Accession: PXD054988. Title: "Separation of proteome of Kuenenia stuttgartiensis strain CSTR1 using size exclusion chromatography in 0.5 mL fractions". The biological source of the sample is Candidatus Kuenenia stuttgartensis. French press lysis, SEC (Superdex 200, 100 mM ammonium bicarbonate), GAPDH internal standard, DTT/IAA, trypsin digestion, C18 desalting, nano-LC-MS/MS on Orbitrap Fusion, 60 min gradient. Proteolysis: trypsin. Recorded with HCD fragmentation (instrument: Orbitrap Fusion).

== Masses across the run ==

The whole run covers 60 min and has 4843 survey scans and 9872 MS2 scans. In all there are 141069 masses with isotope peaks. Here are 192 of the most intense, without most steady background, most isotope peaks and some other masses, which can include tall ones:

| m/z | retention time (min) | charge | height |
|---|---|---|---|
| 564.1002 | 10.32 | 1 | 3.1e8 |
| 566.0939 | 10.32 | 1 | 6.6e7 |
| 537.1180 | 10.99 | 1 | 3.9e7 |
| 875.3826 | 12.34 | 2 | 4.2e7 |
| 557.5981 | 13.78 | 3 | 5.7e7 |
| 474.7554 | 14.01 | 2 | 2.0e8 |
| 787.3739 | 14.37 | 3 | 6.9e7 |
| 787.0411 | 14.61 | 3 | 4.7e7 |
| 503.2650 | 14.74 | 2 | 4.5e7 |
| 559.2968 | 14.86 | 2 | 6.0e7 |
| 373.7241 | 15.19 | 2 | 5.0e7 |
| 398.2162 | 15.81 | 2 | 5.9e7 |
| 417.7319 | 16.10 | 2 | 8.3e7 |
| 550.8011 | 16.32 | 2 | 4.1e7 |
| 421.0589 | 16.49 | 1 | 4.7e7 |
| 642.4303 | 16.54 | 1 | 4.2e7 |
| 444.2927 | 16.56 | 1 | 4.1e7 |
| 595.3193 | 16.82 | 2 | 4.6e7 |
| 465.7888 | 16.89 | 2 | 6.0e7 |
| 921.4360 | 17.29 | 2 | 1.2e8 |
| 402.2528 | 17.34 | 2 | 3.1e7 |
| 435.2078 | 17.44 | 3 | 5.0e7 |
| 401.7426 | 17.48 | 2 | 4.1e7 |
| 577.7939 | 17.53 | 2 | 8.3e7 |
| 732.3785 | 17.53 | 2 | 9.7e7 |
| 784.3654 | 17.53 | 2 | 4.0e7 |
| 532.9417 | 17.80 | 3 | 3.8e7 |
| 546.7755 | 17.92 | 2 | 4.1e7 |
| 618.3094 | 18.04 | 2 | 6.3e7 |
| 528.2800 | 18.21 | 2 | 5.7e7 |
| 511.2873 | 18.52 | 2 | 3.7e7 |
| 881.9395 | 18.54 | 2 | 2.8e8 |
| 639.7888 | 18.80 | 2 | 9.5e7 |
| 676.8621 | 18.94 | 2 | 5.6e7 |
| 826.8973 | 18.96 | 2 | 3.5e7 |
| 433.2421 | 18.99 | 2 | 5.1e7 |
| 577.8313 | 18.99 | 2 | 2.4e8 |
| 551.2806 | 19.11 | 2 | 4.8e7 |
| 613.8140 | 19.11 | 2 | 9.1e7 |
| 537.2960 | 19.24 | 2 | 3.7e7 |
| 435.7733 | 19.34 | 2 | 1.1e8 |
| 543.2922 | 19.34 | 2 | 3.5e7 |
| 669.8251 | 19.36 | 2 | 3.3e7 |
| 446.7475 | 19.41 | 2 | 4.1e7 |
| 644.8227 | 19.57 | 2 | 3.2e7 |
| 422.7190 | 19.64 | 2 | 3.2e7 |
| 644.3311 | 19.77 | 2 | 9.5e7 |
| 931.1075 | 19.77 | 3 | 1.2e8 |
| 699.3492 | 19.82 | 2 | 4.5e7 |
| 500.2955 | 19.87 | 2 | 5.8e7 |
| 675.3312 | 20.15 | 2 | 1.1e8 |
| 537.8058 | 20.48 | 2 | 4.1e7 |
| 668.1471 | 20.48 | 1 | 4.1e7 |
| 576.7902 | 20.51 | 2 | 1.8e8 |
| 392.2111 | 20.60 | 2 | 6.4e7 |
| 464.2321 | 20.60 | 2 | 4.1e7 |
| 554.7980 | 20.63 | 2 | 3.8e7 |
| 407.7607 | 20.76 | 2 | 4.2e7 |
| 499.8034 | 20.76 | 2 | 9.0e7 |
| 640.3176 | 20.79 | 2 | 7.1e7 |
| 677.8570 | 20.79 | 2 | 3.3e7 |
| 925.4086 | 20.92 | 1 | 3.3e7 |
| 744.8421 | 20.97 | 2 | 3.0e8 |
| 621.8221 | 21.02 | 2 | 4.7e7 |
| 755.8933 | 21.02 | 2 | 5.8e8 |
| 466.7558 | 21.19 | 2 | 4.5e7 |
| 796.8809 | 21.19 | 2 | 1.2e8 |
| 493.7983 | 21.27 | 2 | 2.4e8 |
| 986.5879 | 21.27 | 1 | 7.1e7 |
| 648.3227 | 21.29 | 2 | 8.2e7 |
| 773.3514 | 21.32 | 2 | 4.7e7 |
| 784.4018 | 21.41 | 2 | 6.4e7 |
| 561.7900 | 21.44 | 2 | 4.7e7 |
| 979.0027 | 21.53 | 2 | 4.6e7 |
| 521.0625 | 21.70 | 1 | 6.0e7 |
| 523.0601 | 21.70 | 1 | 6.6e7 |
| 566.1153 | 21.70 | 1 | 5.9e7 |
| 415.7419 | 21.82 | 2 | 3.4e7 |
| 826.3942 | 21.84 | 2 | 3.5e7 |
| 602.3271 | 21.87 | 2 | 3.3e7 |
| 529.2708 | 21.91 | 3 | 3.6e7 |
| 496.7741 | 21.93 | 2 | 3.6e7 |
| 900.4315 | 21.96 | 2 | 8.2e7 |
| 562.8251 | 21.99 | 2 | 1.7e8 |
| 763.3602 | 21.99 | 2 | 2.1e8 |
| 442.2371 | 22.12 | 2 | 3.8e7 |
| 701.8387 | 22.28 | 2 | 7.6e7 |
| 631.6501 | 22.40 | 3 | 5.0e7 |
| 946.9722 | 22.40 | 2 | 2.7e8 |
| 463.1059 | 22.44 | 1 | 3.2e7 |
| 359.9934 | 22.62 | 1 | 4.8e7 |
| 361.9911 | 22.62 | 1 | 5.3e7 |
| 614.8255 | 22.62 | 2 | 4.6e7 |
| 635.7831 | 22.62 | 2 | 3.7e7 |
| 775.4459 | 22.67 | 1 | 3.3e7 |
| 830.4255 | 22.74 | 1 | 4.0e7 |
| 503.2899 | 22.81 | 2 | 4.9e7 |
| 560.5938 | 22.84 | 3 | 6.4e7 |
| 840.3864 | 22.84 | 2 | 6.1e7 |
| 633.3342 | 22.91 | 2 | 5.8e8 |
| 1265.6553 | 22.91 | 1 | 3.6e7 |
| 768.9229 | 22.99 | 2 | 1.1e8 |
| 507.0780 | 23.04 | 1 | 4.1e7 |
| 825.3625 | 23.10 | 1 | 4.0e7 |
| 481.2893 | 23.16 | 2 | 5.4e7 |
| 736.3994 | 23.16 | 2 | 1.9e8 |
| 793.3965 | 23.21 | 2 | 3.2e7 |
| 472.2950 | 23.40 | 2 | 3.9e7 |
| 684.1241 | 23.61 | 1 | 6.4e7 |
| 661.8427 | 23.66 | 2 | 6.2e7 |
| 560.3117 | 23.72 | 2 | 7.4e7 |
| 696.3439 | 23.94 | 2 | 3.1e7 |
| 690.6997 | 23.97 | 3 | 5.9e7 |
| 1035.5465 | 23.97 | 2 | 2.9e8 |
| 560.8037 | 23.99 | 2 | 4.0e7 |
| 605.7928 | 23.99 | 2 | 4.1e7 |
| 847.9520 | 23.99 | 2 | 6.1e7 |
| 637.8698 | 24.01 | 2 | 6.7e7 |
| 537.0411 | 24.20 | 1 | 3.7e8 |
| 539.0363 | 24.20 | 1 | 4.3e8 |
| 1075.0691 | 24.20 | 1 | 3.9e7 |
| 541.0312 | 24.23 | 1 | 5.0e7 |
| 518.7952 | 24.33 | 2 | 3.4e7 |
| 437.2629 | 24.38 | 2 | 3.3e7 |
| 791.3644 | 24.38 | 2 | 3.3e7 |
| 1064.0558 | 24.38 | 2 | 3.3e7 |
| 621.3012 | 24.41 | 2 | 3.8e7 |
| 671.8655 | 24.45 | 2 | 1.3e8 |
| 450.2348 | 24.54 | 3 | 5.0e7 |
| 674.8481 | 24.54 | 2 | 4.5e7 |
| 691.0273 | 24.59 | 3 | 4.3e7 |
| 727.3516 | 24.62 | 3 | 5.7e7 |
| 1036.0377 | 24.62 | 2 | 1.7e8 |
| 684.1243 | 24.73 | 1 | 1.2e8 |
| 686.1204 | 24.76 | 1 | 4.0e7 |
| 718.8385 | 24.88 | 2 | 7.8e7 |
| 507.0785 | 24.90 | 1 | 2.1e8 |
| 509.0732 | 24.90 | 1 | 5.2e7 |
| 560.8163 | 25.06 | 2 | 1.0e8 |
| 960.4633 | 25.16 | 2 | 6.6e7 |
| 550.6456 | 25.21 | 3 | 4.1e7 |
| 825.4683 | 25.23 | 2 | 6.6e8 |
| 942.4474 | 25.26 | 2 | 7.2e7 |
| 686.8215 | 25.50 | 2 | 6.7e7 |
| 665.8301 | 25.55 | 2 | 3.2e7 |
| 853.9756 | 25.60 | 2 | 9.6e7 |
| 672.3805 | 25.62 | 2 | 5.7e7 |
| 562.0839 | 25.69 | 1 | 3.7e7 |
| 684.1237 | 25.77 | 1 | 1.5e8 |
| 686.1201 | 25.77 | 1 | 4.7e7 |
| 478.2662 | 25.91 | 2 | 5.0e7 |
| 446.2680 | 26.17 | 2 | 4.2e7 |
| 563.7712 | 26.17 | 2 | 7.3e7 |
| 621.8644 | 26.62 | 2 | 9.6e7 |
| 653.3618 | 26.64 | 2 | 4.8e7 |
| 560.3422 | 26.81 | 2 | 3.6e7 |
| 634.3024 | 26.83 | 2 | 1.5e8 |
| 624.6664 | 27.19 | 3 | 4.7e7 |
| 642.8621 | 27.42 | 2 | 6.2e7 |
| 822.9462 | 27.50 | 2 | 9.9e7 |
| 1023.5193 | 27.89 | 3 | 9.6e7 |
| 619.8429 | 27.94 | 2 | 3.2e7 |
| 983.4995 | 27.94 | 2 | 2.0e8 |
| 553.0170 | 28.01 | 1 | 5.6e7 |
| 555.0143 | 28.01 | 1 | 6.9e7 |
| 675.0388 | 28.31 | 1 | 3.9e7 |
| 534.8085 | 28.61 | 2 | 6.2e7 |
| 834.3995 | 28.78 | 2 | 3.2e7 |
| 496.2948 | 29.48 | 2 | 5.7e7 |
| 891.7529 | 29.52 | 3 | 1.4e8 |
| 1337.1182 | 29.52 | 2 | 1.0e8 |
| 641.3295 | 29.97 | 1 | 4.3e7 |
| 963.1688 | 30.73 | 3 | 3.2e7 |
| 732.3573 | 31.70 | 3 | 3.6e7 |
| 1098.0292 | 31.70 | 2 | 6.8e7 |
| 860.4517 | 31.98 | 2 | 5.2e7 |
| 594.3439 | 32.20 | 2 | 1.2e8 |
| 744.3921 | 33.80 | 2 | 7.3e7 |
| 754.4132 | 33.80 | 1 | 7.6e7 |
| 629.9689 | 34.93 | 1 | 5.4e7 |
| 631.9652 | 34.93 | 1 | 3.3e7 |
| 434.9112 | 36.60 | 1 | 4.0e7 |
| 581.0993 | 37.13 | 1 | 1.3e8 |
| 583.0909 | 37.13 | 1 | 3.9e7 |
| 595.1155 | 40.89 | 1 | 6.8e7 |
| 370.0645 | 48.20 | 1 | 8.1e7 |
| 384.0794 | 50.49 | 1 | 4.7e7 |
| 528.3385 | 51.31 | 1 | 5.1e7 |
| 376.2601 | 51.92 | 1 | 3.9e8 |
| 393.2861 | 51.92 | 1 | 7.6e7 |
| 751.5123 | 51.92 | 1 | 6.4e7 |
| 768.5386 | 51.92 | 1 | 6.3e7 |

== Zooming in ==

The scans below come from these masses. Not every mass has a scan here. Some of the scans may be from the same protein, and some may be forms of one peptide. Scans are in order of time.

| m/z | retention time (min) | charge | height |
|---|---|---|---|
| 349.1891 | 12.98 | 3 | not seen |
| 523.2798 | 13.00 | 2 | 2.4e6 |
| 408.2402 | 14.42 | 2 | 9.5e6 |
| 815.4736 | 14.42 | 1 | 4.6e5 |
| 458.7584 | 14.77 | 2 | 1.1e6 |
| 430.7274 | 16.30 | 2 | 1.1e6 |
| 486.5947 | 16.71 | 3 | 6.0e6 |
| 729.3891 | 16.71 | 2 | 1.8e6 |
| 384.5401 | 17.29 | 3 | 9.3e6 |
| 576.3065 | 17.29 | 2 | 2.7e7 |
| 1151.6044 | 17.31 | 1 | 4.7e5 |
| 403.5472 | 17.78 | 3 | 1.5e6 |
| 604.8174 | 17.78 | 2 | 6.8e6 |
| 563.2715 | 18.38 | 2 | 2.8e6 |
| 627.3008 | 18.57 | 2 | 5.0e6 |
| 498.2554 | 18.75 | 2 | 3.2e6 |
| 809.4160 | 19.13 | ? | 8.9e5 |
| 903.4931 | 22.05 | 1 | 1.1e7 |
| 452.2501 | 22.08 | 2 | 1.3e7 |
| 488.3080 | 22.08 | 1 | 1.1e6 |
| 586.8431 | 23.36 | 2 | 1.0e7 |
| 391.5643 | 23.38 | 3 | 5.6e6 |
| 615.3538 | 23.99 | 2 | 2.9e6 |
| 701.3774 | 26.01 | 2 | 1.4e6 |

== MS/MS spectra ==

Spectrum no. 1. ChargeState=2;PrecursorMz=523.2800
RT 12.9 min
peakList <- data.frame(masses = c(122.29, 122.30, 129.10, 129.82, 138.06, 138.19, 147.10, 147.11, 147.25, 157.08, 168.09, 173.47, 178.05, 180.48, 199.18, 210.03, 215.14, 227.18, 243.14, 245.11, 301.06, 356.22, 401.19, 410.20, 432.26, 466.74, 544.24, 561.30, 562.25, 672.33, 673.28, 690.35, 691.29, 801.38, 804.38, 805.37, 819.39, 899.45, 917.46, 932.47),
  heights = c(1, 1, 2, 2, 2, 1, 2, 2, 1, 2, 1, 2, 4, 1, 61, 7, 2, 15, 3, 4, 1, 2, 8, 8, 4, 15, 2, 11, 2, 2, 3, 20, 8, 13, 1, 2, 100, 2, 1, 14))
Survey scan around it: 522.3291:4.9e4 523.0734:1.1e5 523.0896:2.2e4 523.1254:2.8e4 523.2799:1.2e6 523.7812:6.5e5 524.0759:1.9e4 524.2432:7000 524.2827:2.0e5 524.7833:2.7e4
Fragment annotation: y1-H2O 129.10, y1 147.11, a2 199.18, IE-CO internal 215.14, b2 227.18, IE internal 243.14, b3 356.22, y6-H2O 2+ 401.19, y6 2+ 410.20, y3 432.26, y7 2+ 466.74, EEER internal 544.24, y4 561.30, y5-H2O 672.33, y5 690.35, y6-H2O 801.38, y6 819.39, b7 899.45, y7 932.47
Putative IDs:
- LIEEEREK | confident, 99%

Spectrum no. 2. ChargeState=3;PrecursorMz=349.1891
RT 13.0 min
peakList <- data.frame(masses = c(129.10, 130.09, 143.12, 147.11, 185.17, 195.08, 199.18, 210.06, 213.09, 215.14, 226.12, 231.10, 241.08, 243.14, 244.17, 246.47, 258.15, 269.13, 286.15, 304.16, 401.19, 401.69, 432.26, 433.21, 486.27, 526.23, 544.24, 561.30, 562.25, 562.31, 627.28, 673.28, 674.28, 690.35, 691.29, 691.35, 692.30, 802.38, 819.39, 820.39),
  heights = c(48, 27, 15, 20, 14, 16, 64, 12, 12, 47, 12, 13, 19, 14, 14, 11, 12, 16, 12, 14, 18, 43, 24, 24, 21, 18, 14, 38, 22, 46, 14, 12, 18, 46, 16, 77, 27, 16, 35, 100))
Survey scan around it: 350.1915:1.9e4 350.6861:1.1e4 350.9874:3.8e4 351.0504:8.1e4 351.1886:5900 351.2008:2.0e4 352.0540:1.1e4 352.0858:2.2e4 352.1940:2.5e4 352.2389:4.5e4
Same neutral mass as scan 1, in a different charge state and at about the same time. Shared peaks include scan 1's y1, y3, y4, y5 and y6.
Fragment annotation: y1-H2O 129.10, y1-NH3 130.09, y1 147.11, a2 199.18, y2-H2O 258.15, y6-H2O 2+ 401.19, y3 432.26, EEER internal 544.24, y4 561.30, y5 690.35, y6 819.39
Putative IDs:
- LIEEEREK | confident, 99%

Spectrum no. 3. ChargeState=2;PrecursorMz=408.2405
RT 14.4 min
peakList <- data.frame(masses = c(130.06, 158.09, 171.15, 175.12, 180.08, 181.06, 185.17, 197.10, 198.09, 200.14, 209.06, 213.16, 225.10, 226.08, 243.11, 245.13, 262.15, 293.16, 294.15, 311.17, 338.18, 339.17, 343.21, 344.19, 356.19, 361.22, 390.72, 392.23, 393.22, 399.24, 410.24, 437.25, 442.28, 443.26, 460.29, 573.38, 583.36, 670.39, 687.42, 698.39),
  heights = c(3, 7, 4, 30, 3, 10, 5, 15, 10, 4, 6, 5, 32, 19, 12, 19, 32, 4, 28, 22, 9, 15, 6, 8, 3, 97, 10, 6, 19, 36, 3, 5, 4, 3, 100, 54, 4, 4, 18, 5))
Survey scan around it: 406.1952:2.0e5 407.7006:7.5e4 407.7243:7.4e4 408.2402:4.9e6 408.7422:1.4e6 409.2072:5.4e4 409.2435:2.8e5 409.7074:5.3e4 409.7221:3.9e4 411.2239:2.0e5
Fragment annotation: y1-NH3 158.09, y1 175.12, IV-CO internal 185.17, IV internal 213.16, b2-H2O 225.10, b2-NH3 226.08, b2 243.11, y2-NH3 245.13, y2 262.15, b3-H2O 338.18, b3-NH3 339.17, y3-H2O 343.21, y3-NH3 344.19, b3 356.19, y3 361.22, precursor-H2O 2+ 399.24, b4-H2O 437.25, y4-H2O 442.28, y4-NH3 443.26, y4 460.29, y5 573.38, y6-NH3 670.39, y6 687.42
Putative IDs:
- QNIVVSR | confident, 99%

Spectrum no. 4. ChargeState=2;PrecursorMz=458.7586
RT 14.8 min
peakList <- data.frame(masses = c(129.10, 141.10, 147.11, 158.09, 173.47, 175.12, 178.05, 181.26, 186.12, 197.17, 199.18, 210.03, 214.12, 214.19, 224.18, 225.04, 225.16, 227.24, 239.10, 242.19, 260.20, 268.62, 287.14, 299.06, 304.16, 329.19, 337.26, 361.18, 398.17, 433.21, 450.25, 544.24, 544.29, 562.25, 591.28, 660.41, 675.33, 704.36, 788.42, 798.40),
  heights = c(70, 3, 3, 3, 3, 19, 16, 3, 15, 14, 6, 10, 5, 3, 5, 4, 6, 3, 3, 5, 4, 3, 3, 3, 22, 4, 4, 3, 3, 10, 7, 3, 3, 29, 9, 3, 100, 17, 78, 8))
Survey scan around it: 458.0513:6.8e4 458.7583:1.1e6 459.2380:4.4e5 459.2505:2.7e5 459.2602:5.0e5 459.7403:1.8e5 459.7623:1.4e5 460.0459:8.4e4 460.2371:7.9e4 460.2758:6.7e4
Fragment annotation: y1-NH3 158.09, y1 175.12, a2 214.19, b2-H2O 224.18, b2-NH3 225.16, b2 242.19, y2-NH3 287.14, y2 304.16, b3-H2O 337.26, y3 433.21, precursor-NH3 2+ 450.25, y4-H2O 544.24, y4 562.25, y5 675.33, y6 788.42
Putative IDs:
- KLIEEER | confident, 99%

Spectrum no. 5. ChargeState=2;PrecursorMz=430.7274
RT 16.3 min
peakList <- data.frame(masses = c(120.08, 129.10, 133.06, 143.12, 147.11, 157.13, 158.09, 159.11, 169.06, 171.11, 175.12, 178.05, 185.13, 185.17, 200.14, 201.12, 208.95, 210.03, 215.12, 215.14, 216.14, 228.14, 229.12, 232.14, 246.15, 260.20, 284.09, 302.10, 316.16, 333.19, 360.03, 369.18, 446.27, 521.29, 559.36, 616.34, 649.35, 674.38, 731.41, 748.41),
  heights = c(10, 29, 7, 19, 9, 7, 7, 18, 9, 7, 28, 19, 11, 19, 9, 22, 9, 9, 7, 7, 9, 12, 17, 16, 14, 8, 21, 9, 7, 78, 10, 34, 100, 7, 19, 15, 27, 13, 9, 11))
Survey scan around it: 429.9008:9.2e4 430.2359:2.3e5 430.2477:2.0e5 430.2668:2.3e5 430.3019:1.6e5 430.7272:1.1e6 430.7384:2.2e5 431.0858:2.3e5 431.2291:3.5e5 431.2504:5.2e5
Fragment annotation: y1-NH3 158.09, b2-H2O 169.06, y1 175.12, DI-CO internal 201.12, y2-NH3 215.12, IT internal 215.14, DI internal 229.12, y2 232.14, b3-H2O 284.09, b3 302.10, y3-NH3 316.16, y3 333.19, y4 446.27, y5 559.36, y6 674.38, y7 731.41
Putative IDs:
- EGDIITGR | confident, 99%

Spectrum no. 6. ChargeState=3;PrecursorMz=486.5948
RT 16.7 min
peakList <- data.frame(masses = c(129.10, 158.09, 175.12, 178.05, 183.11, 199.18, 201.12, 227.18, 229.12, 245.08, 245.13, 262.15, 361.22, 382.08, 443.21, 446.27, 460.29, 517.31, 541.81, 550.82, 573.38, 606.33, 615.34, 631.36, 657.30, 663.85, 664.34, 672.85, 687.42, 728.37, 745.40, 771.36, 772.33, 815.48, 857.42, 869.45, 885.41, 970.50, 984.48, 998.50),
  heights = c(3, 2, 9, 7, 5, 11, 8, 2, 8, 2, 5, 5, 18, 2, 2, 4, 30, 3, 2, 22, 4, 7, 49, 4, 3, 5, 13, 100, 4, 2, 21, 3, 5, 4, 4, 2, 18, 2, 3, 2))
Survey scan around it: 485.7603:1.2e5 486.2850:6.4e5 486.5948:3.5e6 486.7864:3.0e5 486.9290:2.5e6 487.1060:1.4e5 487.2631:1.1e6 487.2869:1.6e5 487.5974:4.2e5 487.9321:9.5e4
Against scan 3, the neutral mass is about 642.30 Da heavier. Shared peaks include scan 3's y1, y2, y3, y4, y5 and y6. Shifted by that mass: that scan's b2 to 885.41 (b7 here), b3 to 998.50 (b8 here).
Fragment annotation: y1-NH3 158.09, y1 175.12, a2 201.12, b2 229.12, DE internal 245.08, y2-NH3 245.13, y2 262.15, y3 361.22, b7 2+ 443.21, y4 460.29, y9-H2O 2+ 541.81, y9 2+ 550.82, y5 573.38, y10-H2O 2+ 606.33, y10 2+ 615.34, y11-H2O 2+ 663.85, y11-NH3 2+ 664.34, y11 2+ 672.85, y6 687.42, b6 771.36, y7 815.48, a7 857.42, b7 885.41, a8 970.50, b8 998.50
Putative IDs:
- IDEERQNIVVSR | confident, 99%

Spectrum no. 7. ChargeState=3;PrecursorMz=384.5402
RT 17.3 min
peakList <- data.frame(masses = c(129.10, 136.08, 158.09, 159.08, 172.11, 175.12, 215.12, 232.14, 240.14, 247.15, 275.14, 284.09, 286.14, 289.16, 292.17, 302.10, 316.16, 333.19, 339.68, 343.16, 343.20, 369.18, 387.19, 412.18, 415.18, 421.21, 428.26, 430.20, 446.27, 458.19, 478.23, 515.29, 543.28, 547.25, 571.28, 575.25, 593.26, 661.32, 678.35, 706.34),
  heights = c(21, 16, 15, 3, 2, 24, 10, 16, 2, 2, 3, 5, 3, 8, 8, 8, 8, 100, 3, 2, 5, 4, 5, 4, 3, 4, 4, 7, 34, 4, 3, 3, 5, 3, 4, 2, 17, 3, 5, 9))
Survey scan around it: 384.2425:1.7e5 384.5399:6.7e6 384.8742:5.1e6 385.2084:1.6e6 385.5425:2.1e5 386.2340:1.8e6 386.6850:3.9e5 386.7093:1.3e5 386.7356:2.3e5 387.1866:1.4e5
Relative to scan 5, the neutral mass is about 291.16 Da heavier. Shared peaks include that scan's y1, y2, y3 and y4. Shifted by that mass: that scan's b3 to 593.26 (b5 here).
Fragment annotation: Imm-Y 136.08, y1-NH3 158.09, TG internal 159.08, y1 175.12, y2-NH3 215.12, y2 232.14, b2-NH3 275.14, EGD-H2O internal 284.09, GDI internal 286.14, b2 292.17, EGD internal 302.10, y3-NH3 316.16, y3 333.19, EGDI internal 415.18, b3 421.21, y4-H2O 428.26, KEGD internal 430.20, y4 446.27, b4 478.23, b5-H2O 575.25, b5 593.26, a6 678.35, b6 706.34
Putative IDs:
- YKEGDIITGR | confident, 98%

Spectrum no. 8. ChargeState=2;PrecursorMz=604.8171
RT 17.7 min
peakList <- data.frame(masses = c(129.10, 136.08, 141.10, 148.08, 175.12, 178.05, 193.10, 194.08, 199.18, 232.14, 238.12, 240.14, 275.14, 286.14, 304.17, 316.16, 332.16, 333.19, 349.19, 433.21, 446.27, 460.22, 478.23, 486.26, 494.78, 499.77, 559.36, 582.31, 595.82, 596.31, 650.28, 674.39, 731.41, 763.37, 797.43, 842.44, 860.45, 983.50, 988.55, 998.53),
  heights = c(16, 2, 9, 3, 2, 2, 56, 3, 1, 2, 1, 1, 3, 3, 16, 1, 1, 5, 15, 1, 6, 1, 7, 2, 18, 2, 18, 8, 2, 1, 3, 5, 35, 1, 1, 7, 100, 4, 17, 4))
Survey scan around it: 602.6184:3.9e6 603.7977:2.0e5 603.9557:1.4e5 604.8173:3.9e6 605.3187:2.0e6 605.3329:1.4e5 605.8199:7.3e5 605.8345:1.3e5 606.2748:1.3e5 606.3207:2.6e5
Relative to scan 7, this peptide measures about 57.02 Da heavier. Shared peaks include scan 7's y1, y2, y3 and y4. Moved by the same mass: that scan's b2 to 349.19, b3 to 478.23, b5 to 650.28, b6 to 763.37.
Fragment annotation: Imm-Y 136.08, y1 175.12, a1 193.10, y2 232.14, GDI internal 286.14, y3-NH3 316.16, b2-NH3 332.16, y3 333.19, b2 349.19, y4 446.27, b3-H2O 460.22, b3 478.23, y9-NH3 2+ 486.26, y9 2+ 494.78, y5 559.36, precursor-H2O 2+ 595.82, precursor-NH3 2+ 596.31, b5 650.28, y6 674.39, y7 731.41, b6 763.37, y8-H2O 842.44, y8 860.45, y9 988.55
Putative IDs:
- [+57.0215]-YKEGDIITGR | fairly confident, 85%
- something else | doubtful, 15%

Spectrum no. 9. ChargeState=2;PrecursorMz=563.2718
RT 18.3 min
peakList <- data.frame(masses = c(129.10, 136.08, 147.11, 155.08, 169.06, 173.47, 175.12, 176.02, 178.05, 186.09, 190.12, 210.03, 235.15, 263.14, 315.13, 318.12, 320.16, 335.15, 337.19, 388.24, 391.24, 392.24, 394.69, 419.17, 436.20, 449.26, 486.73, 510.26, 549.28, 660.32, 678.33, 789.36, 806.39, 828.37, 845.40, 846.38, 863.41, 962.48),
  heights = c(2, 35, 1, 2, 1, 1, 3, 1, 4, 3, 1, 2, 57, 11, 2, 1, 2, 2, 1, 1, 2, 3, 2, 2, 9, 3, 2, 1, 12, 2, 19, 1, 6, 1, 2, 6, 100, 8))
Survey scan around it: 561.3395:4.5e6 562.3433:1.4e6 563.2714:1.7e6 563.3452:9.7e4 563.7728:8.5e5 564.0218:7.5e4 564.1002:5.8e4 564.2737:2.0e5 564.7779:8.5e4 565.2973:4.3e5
Fragment annotation: Imm-Y 136.08, y1 175.12, GQ internal 186.09, a2 235.15, b2 263.14, GQE internal 315.13, y2-NH3 318.12, b3 320.16, y2 335.15, y6-H2O 2+ 394.69, y3-NH3 419.17, y3 436.20, y4 549.28, y5-H2O 660.32, y5 678.33, y6-NH3 789.36, y6 806.39, y7-H2O 845.40, y7-NH3 846.38, y7 863.41, y8 962.48
Putative IDs:
- YVGQELTC[+57.0215]R | confident, 99%

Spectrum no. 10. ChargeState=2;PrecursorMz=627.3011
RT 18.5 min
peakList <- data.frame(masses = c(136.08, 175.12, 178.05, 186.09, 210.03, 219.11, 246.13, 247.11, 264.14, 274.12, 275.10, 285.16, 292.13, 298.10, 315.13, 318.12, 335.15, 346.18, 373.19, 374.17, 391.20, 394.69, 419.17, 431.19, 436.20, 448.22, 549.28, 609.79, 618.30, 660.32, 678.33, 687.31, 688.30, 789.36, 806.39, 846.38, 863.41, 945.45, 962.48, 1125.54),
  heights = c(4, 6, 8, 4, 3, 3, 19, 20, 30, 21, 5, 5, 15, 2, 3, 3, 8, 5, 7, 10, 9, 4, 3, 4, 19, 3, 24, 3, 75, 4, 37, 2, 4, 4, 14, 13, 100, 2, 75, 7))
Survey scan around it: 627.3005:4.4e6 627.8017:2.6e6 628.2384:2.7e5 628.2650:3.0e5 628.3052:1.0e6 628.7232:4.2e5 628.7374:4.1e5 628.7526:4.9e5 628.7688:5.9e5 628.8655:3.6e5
Relative to scan 9, this peptide measures about 128.06 Da heavier. Shared peaks include that scan's y1, y2, y3, y4, y5, y6, y7 and y8. Moved by the same mass: that scan's b2 to 391.20 (b3 here), b3 to 448.22 (b4 here).
Fragment annotation: Imm-Y 136.08, y1 175.12, GQ internal 186.09, a2 264.14, b2-H2O 274.12, b2-NH3 275.10, VGQ internal 285.16, b2 292.13, GQE internal 315.13, y2-NH3 318.12, y2 335.15, b3-H2O 373.19, b3-NH3 374.17, b3 391.20, y6-H2O 2+ 394.69, y3-NH3 419.17, b4-NH3 431.19, y3 436.20, b4 448.22, y4 549.28, precursor-H2O 2+ 618.30, y5-H2O 660.32, y5 678.33, b6-H2O 687.31, b6-NH3 688.30, y6-NH3 789.36, y6 806.39, y7-NH3 846.38, y7 863.41, y8-NH3 945.45, y8 962.48, y9 1125.54
Putative IDs:
- QYVGQELTC[+57.0215]R | confident, 99%

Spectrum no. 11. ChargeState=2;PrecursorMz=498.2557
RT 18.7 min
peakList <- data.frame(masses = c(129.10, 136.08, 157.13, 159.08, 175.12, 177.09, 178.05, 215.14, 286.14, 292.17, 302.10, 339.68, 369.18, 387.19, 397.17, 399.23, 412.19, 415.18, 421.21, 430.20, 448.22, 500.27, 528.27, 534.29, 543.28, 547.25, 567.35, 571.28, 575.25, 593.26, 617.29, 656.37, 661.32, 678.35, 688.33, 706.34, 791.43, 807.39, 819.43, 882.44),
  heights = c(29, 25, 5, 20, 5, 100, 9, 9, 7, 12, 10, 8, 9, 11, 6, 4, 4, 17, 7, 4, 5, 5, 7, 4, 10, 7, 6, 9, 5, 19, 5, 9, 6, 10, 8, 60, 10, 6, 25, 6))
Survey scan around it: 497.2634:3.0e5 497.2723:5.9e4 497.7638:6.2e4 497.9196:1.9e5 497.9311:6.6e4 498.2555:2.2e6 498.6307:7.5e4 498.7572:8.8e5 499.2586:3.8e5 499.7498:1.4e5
Relative to scan 7, this peptide measures about 156.10 Da lighter. Shared peaks include that scan's b2, b3, b5 and b6. Moved by the same mass: that scan's y3 to 177.09 (y2 here).
Fragment annotation: Imm-Y 136.08, y2-H2O 159.08, y2 177.09, IT internal 215.14, GDI internal 286.14, b2 292.17, EGD internal 302.10, GDII internal 399.23, EGDI internal 415.18, b3 421.21, KEGD internal 430.20, y5-H2O 500.27, b5-H2O 575.25, b5 593.26, a6 678.35, b6-H2O 688.33, b6 706.34, a7 791.43, b7 819.43
Putative IDs:
- YKEGDIITG | confident, 99%

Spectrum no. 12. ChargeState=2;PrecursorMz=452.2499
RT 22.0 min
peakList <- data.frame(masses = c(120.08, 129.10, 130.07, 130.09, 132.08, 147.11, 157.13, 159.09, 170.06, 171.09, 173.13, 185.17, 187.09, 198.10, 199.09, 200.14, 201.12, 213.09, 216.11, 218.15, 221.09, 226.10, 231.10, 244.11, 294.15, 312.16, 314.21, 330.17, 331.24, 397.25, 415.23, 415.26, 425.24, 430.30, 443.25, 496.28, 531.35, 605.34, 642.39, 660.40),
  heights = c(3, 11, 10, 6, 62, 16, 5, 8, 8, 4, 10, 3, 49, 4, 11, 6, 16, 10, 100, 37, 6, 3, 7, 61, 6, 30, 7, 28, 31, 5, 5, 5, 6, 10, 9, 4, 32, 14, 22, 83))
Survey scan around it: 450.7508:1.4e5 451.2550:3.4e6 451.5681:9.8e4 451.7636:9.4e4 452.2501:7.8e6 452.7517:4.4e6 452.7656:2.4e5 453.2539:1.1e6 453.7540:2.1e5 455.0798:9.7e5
Fragment annotation: y1-H2O 129.10, y1-NH3 130.09, y1 147.11, Imm-W 159.09, y2-H2O 200.14, y2-NH3 201.12, ET-H2O internal 213.09, a2 216.11, y2 218.15, b2-H2O 226.10, ET internal 231.10, b2 244.11, ETV-H2O internal 312.16, y3-NH3 314.21, ETV internal 330.17, y3 331.24, y7-NH3 2+ 415.23, y4 430.30, precursor-H2O 2+ 443.25, y5 531.35, y6-H2O 642.39, y6 660.40
Putative IDs:
- GWETVIAK | confident, 99%

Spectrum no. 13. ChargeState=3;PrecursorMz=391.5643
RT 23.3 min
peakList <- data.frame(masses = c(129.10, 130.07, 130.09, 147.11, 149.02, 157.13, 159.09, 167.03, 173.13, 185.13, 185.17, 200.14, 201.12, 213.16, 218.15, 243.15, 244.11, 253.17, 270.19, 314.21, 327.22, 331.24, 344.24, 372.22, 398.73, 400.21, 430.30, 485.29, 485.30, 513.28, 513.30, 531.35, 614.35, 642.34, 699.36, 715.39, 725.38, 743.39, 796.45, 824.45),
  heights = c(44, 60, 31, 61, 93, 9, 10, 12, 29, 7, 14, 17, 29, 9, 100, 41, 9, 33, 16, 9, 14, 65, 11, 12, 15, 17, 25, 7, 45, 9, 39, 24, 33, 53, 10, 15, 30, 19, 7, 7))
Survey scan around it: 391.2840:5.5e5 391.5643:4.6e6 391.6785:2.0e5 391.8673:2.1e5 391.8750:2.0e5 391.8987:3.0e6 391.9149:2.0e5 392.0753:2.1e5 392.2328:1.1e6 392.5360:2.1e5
Relative to scan 12, this peptide measures about 269.19 Da heavier. Recurring here: scan 12's y1, y2, y3, y4 and y5. Shifted by that mass: scan 12's b2 to 513.30 (b4 here).
Fragment annotation: y1-H2O 129.10, y1-NH3 130.09, y1 147.11, IA-CO internal 157.13, Imm-W 159.09, IA internal 185.13, VI-CO internal 185.17, y2-H2O 200.14, y2-NH3 201.12, VI internal 213.16, y2 218.15, GW internal 244.11, b2-NH3 253.17, b2 270.19, y3-NH3 314.21, b3 327.22, y3 331.24, RGW internal 400.21, y4 430.30, a4 485.30, b4 513.30, y5 531.35, a5 614.35, b5 642.34, a6 715.39, b6-H2O 725.38, b6 743.39, b7-H2O 824.45
Putative IDs:
- IRGWETVIAK | confident, 99%

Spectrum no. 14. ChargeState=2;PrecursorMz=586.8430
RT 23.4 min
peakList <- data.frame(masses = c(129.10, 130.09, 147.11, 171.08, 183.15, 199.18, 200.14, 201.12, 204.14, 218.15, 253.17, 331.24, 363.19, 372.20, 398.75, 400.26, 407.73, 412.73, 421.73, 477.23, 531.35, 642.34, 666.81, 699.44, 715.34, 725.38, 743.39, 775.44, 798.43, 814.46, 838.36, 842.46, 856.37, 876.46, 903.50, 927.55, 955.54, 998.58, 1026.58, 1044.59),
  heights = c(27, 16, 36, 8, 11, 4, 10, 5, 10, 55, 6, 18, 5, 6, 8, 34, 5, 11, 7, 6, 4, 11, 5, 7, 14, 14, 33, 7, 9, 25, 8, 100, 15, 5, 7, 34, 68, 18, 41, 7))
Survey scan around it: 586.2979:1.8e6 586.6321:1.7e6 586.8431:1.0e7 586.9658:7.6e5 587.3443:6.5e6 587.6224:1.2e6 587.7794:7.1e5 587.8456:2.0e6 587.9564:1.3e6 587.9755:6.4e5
Same neutral mass as scan 13, in a different charge state and at about the same time. Recurring here: scan 13's b5, b6, y1, y2, y3 and y5.
Fragment annotation: y1-H2O 129.10, y1-NH3 130.09, y1 147.11, y2-H2O 200.14, y2-NH3 201.12, y2 218.15, b2-NH3 253.17, y3 331.24, b6-H2O 2+ 363.19, b6 2+ 372.20, b7-H2O 2+ 412.73, b7 2+ 421.73, y5 531.35, b5 642.34, b6-H2O 725.38, b6 743.39, a7 814.46, b7 842.46, y8 903.50, a8 927.55, b8 955.54, a9 998.58, b9 1026.58
Putative IDs:
- IRGWETVIAK | confident, 99%

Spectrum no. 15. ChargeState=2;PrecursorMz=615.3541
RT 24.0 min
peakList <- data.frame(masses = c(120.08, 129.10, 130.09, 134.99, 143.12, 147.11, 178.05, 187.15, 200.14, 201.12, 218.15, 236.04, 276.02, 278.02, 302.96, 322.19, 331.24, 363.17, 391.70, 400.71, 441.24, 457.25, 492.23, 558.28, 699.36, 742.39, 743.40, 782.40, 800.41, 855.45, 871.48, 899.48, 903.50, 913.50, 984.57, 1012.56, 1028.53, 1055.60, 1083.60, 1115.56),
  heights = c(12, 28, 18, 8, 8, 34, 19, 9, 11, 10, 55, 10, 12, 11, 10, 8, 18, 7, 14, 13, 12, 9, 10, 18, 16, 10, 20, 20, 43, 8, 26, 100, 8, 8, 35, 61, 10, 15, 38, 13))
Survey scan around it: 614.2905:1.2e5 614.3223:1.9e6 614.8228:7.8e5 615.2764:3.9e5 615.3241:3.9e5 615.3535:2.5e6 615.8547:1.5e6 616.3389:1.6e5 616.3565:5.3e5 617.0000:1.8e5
Relative to scan 14, this peptide measures about 57.02 Da heavier. Shared peaks include scan 14's y1, y2, y3 and y8. Moved by the same mass, divided by the ion's charge: that scan's b5 to 699.36, b6 to 800.41, b6 2+ to 400.71, b7 to 899.48, b8 to 1012.56.
Fragment annotation: y1-H2O 129.10, y1-NH3 130.09, a1 143.12, y1 147.11, y2-H2O 200.14, y2-NH3 201.12, y2 218.15, y6-NH3 2+ 322.19, y3 331.24, b6-H2O 2+ 391.70, b6 2+ 400.71, b7-H2O 2+ 441.24, b5 699.36, b6-H2O 782.40, b6 800.41, a7 871.48, b7 899.48, y8 903.50, a8 984.57, b8 1012.56, a9 1055.60, b9 1083.60
Putative IDs:
- [+57.0215]-IRGWETVIAK | leaning, 65%
- something else | doubtful, 35%

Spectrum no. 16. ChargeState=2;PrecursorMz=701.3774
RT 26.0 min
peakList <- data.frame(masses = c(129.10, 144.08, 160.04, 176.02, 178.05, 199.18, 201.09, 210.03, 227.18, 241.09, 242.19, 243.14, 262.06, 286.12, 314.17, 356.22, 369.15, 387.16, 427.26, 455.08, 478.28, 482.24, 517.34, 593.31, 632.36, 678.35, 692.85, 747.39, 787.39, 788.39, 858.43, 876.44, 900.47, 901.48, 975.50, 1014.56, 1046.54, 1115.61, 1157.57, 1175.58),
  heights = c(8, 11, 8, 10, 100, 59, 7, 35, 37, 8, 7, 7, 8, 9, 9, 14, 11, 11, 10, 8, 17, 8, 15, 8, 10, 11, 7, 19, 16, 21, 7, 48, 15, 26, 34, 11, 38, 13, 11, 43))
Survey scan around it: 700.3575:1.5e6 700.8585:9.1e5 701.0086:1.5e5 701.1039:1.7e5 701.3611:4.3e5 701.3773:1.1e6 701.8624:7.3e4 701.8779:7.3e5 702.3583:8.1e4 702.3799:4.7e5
Fragment annotation: y1-H2O 129.10, a2 199.18, EA internal 201.09, b2 227.18, y2-H2O 242.19, LE internal 243.14, LEA internal 314.17, b3 356.22, b4 427.26, y5 517.34, y6 632.36, y7 747.39, y8-H2O 858.43, y8 876.44, y9 975.50, y10 1046.54, y11-H2O 1157.57, y11 1175.58
Putative IDs:
- LLEAVEDDSGLIK | confident, 99%

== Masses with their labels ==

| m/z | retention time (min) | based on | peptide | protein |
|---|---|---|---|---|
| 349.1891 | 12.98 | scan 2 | LIEEEREK | 30S ribosomal protein S1 (A0A6G7GLB9) |
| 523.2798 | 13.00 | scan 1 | LIEEEREK | 30S ribosomal protein S1 (A0A6G7GLB9) |
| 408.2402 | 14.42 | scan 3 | QNIVVSR | 30S ribosomal protein S1 (A0A6G7GLB9) |
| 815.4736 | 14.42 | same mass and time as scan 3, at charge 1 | QNIVVSR | 30S ribosomal protein S1 (A0A6G7GLB9) |
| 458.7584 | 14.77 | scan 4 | KLIEEER | 30S ribosomal protein S1 (A0A6G7GLB9) |
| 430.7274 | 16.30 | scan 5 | EGDIITGR | 30S ribosomal protein S1 (A0A6G7GLB9) |
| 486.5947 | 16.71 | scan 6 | IDEERQNIVVSR | 30S ribosomal protein S1 (A0A6G7GLB9) |
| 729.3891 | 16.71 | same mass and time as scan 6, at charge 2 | IDEERQNIVVSR | 30S ribosomal protein S1 (A0A6G7GLB9) |
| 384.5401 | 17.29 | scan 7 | YKEGDIITGR | 30S ribosomal protein S1 (A0A6G7GLB9) |
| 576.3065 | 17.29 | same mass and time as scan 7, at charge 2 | YKEGDIITGR | 30S ribosomal protein S1 (A0A6G7GLB9) |
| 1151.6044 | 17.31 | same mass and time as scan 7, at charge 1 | YKEGDIITGR | 30S ribosomal protein S1 (A0A6G7GLB9) |
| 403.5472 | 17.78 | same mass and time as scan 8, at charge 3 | [+57.0215]-YKEGDIITGR | 30S ribosomal protein S1 (A0A6G7GLB9) |
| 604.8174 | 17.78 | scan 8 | [+57.0215]-YKEGDIITGR | 30S ribosomal protein S1 (A0A6G7GLB9) |
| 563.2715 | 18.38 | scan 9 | YVGQELTC[+57.0215]R | 30S ribosomal protein S1 (A0A6G7GLB9) |
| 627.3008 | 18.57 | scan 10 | QYVGQELTC[+57.0215]R | 30S ribosomal protein S1 (A0A6G7GLB9) |
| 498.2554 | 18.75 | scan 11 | YKEGDIITG | 30S ribosomal protein S1 (A0A6G7GLB9) |
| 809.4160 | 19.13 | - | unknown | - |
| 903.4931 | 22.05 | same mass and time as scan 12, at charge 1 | GWETVIAK | 30S ribosomal protein S1 (A0A6G7GLB9) |
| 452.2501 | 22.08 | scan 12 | GWETVIAK | 30S ribosomal protein S1 (A0A6G7GLB9) |
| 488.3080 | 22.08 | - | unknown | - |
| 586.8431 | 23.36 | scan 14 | IRGWETVIAK | 30S ribosomal protein S1 (A0A6G7GLB9) |
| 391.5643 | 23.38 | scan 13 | IRGWETVIAK | 30S ribosomal protein S1 (A0A6G7GLB9) |
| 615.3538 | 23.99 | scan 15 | [+57.0215]-IRGWETVIAK (uncertain) | 30S ribosomal protein S1 (A0A6G7GLB9), if the peptide is right |
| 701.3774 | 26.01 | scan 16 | LLEAVEDDSGLIK | 30S ribosomal protein S1 (A0A6G7GLB9) |

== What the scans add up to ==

- Scans 1, 2, 3, 4, 5, 6, 7, 8, 9, 10, 11, 12, 13, 14 and 16: 12 peptides of 30S ribosomal protein S1 (KsCSTR_06280, A0A6G7GLB9, Kuenenia stuttgartiensis). These scans cover residues 99-111, 120-139, 173-182, 186-197 and 199-207 of its 584 residues. Scan 15 may belong here too.